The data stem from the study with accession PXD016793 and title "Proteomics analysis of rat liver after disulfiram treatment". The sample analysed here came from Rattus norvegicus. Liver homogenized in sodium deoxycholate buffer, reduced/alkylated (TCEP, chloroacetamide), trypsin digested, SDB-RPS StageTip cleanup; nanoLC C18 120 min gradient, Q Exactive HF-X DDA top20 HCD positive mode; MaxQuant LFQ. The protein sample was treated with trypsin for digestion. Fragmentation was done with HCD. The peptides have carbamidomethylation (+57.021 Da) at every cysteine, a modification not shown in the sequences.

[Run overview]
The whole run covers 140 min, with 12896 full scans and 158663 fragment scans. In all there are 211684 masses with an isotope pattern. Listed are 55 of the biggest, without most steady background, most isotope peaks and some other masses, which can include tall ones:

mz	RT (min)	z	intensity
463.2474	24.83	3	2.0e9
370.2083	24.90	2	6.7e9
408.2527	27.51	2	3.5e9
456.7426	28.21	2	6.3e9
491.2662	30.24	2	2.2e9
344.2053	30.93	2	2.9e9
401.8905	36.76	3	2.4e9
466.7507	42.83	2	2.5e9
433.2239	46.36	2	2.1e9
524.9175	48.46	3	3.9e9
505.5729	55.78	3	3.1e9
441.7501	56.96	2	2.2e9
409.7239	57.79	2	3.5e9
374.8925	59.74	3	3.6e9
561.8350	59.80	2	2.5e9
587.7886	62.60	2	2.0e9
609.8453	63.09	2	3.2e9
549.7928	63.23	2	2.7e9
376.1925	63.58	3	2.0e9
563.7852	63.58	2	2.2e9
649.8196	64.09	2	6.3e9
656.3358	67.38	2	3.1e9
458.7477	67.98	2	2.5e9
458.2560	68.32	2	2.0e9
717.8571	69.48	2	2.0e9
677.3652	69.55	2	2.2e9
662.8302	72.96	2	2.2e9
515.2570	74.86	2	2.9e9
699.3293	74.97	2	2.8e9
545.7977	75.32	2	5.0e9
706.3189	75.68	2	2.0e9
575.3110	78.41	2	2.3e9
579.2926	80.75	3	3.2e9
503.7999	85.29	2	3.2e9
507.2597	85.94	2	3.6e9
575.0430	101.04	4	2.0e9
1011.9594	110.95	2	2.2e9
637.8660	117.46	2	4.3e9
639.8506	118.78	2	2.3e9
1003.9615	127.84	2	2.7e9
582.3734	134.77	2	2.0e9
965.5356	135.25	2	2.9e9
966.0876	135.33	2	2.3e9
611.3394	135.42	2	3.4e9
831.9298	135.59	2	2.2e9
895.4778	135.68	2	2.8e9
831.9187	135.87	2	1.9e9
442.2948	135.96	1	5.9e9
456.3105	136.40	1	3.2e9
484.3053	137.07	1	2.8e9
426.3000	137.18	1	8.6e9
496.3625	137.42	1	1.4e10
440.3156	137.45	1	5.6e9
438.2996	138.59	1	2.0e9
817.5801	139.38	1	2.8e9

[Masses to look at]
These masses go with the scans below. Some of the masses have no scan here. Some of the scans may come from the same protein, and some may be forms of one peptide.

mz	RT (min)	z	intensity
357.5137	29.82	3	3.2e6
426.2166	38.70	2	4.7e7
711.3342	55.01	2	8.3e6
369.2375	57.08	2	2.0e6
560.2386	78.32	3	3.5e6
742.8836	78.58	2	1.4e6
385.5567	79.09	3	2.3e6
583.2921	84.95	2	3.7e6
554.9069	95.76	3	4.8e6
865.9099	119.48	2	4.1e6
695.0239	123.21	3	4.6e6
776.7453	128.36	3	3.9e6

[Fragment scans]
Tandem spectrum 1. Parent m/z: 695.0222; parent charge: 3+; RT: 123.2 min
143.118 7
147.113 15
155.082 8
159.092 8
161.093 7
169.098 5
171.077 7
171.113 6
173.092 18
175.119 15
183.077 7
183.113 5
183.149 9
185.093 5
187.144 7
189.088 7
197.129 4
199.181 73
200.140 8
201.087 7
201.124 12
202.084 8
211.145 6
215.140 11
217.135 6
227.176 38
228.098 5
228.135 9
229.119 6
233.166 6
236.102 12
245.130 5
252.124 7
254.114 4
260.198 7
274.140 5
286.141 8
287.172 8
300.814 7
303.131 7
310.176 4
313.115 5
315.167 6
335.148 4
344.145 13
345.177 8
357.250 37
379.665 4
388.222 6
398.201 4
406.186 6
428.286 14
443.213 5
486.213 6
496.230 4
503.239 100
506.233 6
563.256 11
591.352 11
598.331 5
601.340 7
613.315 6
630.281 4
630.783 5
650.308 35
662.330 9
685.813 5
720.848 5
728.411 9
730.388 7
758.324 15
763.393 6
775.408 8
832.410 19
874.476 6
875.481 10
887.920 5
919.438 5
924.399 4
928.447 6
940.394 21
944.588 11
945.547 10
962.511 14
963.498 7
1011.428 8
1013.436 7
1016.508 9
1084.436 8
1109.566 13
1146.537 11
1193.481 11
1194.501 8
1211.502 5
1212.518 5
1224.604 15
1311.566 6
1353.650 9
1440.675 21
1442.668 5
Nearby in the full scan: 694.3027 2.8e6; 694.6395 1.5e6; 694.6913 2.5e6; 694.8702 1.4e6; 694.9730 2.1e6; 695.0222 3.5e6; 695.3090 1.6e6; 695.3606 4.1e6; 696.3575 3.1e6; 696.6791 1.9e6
Best match: LLTSGGLSEDFSFHYAPLK selected as M+1
Estimated probability: 0.99
From: Translation initiation factor eIF2B subunit beta (Eif2b2, Q62818)
Peak assignments:
ion	m/z
a2	199.181
b2	227.176
y3	357.250
y12	1440.675
y10	1224.604
y1	147.113
y8	962.511
y4	428.286
y9	1109.566
y5	591.352
y7	875.481
y6	728.411
y11	1353.650
int(GGL)	228.135
int(SGG)	202.084
y2	260.198
int(TSGG)	303.131
int(SGGL)	315.167
y17++	928.447
y12++	720.848
y17-H2O++	919.438

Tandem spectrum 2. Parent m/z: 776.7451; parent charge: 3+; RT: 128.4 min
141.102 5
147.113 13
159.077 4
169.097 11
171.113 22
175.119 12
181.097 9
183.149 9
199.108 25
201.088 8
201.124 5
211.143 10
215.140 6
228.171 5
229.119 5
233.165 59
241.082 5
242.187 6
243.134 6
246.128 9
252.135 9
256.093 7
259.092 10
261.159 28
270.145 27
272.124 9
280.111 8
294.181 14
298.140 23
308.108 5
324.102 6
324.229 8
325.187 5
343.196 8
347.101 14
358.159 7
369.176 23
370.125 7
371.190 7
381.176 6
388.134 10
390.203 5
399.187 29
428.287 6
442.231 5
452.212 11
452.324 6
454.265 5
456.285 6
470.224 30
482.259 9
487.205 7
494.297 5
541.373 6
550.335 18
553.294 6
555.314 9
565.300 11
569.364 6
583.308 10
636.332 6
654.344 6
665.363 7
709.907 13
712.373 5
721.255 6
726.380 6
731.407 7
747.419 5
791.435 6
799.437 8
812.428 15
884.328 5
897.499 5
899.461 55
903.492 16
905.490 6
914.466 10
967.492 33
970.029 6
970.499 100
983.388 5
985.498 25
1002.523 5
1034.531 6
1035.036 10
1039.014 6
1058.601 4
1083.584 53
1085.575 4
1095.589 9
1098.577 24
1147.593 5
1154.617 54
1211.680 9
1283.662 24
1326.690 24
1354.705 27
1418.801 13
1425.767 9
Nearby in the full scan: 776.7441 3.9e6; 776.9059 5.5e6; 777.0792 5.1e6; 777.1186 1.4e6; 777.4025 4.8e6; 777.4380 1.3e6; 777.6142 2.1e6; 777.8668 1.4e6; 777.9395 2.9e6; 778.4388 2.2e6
Best match: FLEEEVYPLLKPYGSVM(ox)AVK
Estimated probability: 0.90
From: Adenylosuccinate lyase (Adsl, A6HSY1)
Peak assignments:
ion	m/z
a2	233.165
y9	967.492
b2	261.159
y9-CH4SO	903.492
y13	1418.801
y1	147.113
y13++	709.907
y18++ isotope	1035.036
y10	1095.589
y17++	970.029
y18++	1034.531
y16++	905.490
y14++	791.435
b3	390.203
y2-H2O	228.171
Likely interfering peptide: TPAEALASFDYIVR (2+, m/z 776.91): y1 175.119, b2 199.108, b3 270.145, b4 399.187, b5 470.224, y4 550.335, b6 583.308, b7 654.344, y5 665.363, y6 812.428, y7 899.461, y8 970.499, y9 1083.584, y10 1154.617, y11 1283.662, y12 1354.705

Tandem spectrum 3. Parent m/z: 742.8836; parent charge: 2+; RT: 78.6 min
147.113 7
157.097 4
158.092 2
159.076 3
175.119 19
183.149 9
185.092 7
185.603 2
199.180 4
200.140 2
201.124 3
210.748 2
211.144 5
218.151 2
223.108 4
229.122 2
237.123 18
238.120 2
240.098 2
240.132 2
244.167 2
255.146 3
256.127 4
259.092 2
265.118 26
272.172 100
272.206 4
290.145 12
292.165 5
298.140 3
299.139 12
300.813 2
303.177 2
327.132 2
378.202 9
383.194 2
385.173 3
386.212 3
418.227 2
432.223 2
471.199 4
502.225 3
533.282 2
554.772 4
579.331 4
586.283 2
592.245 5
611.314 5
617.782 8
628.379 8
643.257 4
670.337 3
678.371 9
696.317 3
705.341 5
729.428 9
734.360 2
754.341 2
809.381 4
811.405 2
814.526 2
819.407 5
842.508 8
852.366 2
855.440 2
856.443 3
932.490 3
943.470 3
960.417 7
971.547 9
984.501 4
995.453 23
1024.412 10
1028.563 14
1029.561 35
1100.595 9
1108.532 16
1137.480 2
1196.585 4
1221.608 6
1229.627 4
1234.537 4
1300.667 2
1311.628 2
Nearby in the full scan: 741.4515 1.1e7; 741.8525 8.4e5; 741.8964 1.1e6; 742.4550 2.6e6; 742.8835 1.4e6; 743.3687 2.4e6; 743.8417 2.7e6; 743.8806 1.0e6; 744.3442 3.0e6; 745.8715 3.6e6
Best match: SPAEEEITPSAVVR
Estimated probability: 0.99
From: Pleckstrin homology domain containing A6 (Plekha6, A0A8I6AI30)
Peak assignments:
ion	m/z
y1	175.119
y10	1100.595
y7	729.428
y9	971.547
y6	628.379
y8	842.508
b2	185.092
a2	157.097
y11	1229.627
b3	256.127
b6	643.257
b4	385.173
precursor-NH3++	734.360
y1-NH3	158.092
y12	1300.667
b3-H2O	238.120
Likely interfering peptide: YSPLGDM(ox)LCEAGR (2+, m/z 742.83): y3 303.177, y4 432.223, y7 852.366, y9 1024.412

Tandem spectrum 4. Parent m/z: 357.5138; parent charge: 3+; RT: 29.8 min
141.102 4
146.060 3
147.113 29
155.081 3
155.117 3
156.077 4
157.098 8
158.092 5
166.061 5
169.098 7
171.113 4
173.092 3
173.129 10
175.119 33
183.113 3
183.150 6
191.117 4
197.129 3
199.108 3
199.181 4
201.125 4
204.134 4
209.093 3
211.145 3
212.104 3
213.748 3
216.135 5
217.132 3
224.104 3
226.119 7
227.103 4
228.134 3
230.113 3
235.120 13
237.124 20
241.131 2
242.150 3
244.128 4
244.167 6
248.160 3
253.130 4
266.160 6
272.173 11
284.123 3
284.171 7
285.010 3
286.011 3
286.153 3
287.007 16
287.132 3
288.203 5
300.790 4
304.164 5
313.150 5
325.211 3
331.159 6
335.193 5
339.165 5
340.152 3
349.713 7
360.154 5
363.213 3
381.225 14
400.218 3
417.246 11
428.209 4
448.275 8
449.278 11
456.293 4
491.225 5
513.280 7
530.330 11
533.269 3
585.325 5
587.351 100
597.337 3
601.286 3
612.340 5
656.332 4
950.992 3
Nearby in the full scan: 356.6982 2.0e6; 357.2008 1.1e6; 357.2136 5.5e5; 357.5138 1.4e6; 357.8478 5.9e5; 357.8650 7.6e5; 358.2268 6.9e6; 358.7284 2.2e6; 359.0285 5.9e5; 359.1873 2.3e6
Best match: SKDPFDPHK
Estimated probability: 0.90
From: Interferon regulatory factor 3 (Irf3, F7EXX5)
Peak assignments:
ion	m/z
y1	147.113
y3	381.225
y2	284.171
y2-H2O	266.160
b3	331.159
b3-H2O	313.150
b2	216.135
y3++	191.117
b4	428.209
b2-NH3	199.108
a4	400.218
y3-H2O	363.213

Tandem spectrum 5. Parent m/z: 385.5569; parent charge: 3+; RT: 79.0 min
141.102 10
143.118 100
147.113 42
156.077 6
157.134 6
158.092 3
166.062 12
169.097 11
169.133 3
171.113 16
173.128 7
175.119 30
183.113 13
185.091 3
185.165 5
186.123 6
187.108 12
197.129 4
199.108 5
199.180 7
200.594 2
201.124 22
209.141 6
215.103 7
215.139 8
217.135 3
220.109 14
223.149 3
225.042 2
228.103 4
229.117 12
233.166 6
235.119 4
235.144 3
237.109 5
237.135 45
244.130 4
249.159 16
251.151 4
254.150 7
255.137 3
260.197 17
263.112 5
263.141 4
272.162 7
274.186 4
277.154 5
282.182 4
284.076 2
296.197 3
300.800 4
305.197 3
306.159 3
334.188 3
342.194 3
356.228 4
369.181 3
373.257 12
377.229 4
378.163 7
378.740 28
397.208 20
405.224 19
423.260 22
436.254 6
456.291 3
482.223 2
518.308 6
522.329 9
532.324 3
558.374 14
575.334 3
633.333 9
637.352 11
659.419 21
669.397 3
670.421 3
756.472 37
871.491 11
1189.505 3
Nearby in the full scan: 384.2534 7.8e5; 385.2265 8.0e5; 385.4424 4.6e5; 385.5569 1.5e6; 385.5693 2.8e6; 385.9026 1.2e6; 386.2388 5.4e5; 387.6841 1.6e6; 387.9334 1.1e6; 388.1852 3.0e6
Best match: VHPALDVYIK
Estimated probability: 0.99
From: Testis expressed 264 (Tex264, A6I2V0)
Peak assignments:
ion	m/z
b2	237.135
y1	147.113
y3	423.260
int(PALD)	397.208
b4	405.224
y2	260.197
y5	637.352
b6	633.333
y4	522.329
int(DVY)	378.163
a2	209.141
b5	518.308
int(PAL)	282.182
a4	377.229
b3	334.188

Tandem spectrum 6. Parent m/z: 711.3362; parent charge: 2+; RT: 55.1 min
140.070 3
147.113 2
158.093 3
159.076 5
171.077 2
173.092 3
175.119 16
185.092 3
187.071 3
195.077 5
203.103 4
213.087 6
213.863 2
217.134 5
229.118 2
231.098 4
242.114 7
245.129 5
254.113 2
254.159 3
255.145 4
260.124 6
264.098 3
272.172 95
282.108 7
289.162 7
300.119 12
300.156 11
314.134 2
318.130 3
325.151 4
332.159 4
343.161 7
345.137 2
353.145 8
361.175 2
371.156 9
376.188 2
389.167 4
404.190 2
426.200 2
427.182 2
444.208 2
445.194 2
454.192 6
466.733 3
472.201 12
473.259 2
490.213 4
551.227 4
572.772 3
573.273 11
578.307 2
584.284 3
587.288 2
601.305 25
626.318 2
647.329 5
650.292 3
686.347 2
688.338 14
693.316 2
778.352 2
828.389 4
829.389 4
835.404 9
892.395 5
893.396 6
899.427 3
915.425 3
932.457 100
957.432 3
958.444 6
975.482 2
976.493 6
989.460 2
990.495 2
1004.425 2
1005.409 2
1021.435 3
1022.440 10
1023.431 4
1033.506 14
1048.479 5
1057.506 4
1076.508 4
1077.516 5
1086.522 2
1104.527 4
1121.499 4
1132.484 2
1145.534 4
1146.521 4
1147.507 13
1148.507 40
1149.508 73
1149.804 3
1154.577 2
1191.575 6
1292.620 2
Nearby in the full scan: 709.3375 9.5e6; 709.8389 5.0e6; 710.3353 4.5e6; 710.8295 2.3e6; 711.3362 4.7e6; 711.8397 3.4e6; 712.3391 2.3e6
Best match: ETSATPFSPGASNR
Estimated probability: 0.99
From: Testis expressed 264 (Tex264, A6I2V0)
Peak assignments:
ion	m/z
y9	932.457
y6	601.305
y1	175.119
y10	1033.506
y7	688.338
b3-H2O	300.119
b5-H2O	472.201
y8	835.404
b4-H2O	371.156
int(SPG)	242.114
y2	289.162
b2-H2O	213.087
y12	1191.575
int(TSA)	260.124
b2	231.098
int(PFS)	332.159
b5	490.213
a2	203.103
b4	389.167
b10-H2O	957.432
y9++	466.733
b3	318.130
y9-NH3	915.425
y6-NH3	584.284
y1-NH3	158.093
y13	1292.620
y12-H2O++	587.288
a4	361.175
Likely interfering peptide: ADIVENQVM(ox)DNR (2+, m/z 710.33): b2 187.071, b3 300.156, y3 404.190, y4 551.227, y5 650.292, y6 778.352, y7 892.395, y8 1021.435

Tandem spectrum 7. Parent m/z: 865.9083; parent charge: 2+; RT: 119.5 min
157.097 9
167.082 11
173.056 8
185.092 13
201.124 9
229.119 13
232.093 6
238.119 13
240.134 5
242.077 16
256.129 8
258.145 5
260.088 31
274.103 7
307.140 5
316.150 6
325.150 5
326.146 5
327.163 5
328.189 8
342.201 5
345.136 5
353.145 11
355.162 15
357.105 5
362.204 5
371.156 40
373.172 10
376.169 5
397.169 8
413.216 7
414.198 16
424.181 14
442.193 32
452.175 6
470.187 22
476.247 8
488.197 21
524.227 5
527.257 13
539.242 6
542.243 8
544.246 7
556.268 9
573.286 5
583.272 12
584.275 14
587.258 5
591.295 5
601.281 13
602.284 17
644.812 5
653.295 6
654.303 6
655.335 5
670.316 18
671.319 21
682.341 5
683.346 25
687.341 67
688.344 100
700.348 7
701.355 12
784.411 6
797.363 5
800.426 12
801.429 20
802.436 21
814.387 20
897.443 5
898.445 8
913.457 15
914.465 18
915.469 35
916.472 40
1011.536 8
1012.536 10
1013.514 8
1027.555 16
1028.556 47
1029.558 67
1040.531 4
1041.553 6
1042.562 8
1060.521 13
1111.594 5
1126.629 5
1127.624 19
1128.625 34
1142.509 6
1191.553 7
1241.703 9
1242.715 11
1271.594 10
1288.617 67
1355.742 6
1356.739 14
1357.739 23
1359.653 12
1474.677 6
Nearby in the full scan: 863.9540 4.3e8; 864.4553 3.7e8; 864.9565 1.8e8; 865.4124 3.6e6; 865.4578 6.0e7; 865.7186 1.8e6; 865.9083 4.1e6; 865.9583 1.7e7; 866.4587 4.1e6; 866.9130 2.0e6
Best match: EKSNMEIDMTYQLK selected as M+1
Estimated probability: 0.25
Competing matches: EKSN(deam)MEIDMTYQLK (confidence 0.10)
The extra dalton could be deamidation or an isotope peak.
From: Rho-associated protein kinase 2 (Rock2, Q62868), if the peptide is right
Peak assignments under the best match:
ion	m/z
b4-NH3	442.193
b7-H2O	814.387
y8 isotope	1012.536
y10	1271.594
y8	1011.536
y7	898.445
b3-H2O	327.163
b2	258.145
b2-H2O	240.134

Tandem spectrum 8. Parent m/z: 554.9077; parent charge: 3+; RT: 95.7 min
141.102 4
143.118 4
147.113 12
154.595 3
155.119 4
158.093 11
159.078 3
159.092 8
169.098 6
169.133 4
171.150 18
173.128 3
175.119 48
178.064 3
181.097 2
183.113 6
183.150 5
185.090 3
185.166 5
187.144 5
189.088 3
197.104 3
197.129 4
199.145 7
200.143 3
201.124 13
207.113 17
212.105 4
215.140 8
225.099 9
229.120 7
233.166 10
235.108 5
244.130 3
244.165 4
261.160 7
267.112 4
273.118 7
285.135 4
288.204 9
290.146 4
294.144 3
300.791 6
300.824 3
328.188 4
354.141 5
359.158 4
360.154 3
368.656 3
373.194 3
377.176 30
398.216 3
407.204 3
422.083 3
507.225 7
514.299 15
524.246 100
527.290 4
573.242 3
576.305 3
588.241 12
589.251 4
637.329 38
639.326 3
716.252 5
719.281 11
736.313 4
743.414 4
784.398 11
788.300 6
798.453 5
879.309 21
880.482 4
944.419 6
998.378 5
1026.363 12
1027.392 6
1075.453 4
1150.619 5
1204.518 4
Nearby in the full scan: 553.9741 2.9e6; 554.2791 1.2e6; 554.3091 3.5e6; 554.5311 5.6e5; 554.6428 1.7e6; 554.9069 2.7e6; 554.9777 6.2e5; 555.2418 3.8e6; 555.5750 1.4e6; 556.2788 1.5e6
Best match: YASHEMCFLFSDR
Estimated probability: 0.99
From: Adenylosuccinate lyase (Adsl, A6HSY1)
Peak assignments:
ion	m/z
y4	524.246
y1	175.119
y5	637.329
y3	377.176
b7	879.309
a2	207.113
b5	588.241
y6	784.398
y1-NH3	158.093
b6	719.281
int(FL-CO)	233.166
int(SH)	225.099
y2-NH3	273.118
y4-NH3	507.225
int(FL)	261.160
y7	944.419
int(SHE)	354.141
b2	235.108
y9	1204.518
y2	290.146
y3-NH3	360.154
int(AS)	159.078
a3	294.144
int(SH-CO)	197.104

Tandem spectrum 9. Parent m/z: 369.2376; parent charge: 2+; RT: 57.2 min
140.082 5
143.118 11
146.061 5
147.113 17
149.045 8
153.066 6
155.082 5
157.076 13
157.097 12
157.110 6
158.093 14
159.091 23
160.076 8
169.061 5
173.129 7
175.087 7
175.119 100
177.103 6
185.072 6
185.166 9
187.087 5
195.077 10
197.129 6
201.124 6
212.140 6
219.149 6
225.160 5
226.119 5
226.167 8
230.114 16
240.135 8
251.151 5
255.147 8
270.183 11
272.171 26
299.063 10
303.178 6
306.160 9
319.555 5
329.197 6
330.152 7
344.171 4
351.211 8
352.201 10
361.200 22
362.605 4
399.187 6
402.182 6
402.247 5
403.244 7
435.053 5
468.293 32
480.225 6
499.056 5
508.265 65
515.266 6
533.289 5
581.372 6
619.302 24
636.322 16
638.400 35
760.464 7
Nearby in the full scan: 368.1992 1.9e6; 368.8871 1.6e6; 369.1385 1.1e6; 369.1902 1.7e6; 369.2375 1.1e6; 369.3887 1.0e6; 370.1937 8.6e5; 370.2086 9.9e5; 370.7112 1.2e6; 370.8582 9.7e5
Best match: VGIVPPR
Estimated probability: 0.95
From: Pleckstrin homology domain containing A6 (Plekha6, A0A8I6AI30)
Peak assignments:
ion	m/z
y1	175.119
y6	638.400
y4	468.293
y2	272.171
y1-NH3	158.093
b2	157.097
b3	270.183
y3-NH3	352.201
y2-NH3	255.147
y1-H2O	157.110
y5	581.372

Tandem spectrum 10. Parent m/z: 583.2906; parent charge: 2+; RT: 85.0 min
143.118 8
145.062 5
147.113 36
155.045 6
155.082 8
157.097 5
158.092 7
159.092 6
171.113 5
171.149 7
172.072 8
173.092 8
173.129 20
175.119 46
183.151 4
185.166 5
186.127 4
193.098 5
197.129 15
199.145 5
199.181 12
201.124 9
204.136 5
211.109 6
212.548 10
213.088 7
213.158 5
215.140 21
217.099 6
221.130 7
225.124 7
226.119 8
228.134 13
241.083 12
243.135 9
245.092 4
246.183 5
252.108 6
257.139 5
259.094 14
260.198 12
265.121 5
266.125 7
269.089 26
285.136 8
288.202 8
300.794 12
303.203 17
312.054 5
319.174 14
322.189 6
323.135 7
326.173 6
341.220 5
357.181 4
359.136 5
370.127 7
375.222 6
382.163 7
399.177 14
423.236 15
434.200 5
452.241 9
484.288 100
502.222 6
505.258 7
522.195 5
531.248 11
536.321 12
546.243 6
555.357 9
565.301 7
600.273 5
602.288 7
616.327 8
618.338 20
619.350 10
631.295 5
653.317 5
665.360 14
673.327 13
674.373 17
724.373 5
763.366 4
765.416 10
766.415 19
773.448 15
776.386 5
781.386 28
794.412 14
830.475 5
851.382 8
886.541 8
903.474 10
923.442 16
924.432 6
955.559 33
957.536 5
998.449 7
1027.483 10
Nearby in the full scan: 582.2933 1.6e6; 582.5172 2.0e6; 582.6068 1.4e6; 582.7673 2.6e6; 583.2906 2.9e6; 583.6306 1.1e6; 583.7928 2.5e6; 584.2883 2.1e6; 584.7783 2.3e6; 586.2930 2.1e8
Best match: ELEEEITFR
Estimated probability: 0.99
From: Rho-associated protein kinase 2 (Rock2, Q62868)
Peak assignments:
ion	m/z
y1	175.119
a2	215.140
y7	923.442
y3	423.236
y6	794.412
y5	665.360
y4	536.321
b2	243.135
b2-H2O	225.124
y1-NH3	158.092
y2	322.189

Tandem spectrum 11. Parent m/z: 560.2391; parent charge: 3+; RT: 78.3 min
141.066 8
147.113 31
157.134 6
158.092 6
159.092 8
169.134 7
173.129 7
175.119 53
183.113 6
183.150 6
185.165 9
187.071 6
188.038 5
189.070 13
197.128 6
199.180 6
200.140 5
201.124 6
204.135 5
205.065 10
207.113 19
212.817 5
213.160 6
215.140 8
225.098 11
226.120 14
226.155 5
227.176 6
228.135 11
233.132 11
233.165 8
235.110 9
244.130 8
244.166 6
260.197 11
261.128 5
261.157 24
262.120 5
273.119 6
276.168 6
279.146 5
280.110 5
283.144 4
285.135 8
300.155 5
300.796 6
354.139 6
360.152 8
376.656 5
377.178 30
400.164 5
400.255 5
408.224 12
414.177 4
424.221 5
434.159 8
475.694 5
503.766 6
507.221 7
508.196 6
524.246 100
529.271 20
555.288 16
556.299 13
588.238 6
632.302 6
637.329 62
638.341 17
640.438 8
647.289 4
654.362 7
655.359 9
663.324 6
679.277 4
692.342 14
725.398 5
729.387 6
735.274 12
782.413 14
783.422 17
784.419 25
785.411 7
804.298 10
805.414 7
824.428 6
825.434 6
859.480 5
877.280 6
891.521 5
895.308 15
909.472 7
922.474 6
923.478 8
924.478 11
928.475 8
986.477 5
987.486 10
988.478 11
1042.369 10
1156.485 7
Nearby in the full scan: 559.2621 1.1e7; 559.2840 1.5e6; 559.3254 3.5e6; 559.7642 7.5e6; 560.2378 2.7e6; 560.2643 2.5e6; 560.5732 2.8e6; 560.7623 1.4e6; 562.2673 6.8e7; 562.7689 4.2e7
Relative to scan 8, this peptide measures about 15.99 Da heavier. The peaks in common include scan 8's b2, b5, y1, y3, y4 and y5. Shifted by that mass: scan 8's b6 to 735.274, b7 to 895.308.
Best match: YASHEM(ox)CFLFSDR
Estimated probability: 0.99
From: Adenylosuccinate lyase (Adsl, A6HSY1)
Peak assignments:
ion	m/z
y4	524.246
y5	637.329
y1	175.119
y3	377.178
a2	207.113
b7	895.308
b6	735.274
b8	1042.369
b2	235.110
y3-NH3	360.152
y4-NH3	507.221
y1-NH3	158.092
y2-NH3	273.119
b5	588.238
int(SHE)	354.139
y10-CH4SO++	647.289
y10++	679.277
Likely interfering peptide: MGM(ox)GAVFFNK (2+, m/z 559.26): y1 147.113, b2 189.070, y2 261.157, y3 408.224, y4 555.288, y5 654.362, y6 725.398, y7 782.413, y9 986.477

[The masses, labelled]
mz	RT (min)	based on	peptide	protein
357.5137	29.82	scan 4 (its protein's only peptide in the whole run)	SKDPFDPHK	Irf3 (rests on one peptide)
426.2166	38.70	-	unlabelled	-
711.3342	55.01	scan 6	ETSATPFSPGASNR	Tex264
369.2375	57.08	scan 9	VGIVPPR	Plekha6
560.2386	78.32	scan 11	YASHEM(ox)CFLFSDR	Adsl
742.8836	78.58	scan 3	SPAEEEITPSAVVR	Plekha6
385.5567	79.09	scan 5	VHPALDVYIK	Tex264
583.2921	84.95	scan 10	ELEEEITFR	Rock2
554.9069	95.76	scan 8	YASHEMCFLFSDR	Adsl
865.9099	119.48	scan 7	EKSNMEIDMTYQLK selected as M+1 (only a guess)	Rock2, if the peptide is right
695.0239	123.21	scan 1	LLTSGGLSEDFSFHYAPLK selected as M+1	Eif2b2
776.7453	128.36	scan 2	FLEEEVYPLLKPYGSVM(ox)AVK	Adsl

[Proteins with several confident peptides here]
- Scans 2, 8 and 11: 2 peptides of Adenylosuccinate lyase (Adsl, A6HSY1). These scans cover residues 21-33 and 460-479 of its 484 residues.
- Scans 3 and 9: 2 peptides of Pleckstrin homology domain containing A6 (Plekha6, A0A8I6AI30). These scans cover residues 890-896 and 899-912 of its 1171 residues.
- Scans 5 and 6: 2 peptides of Testis expressed 264 (Tex264, A6I2V0). These scans cover residues 151-160 and 236-249 of its 309 residues.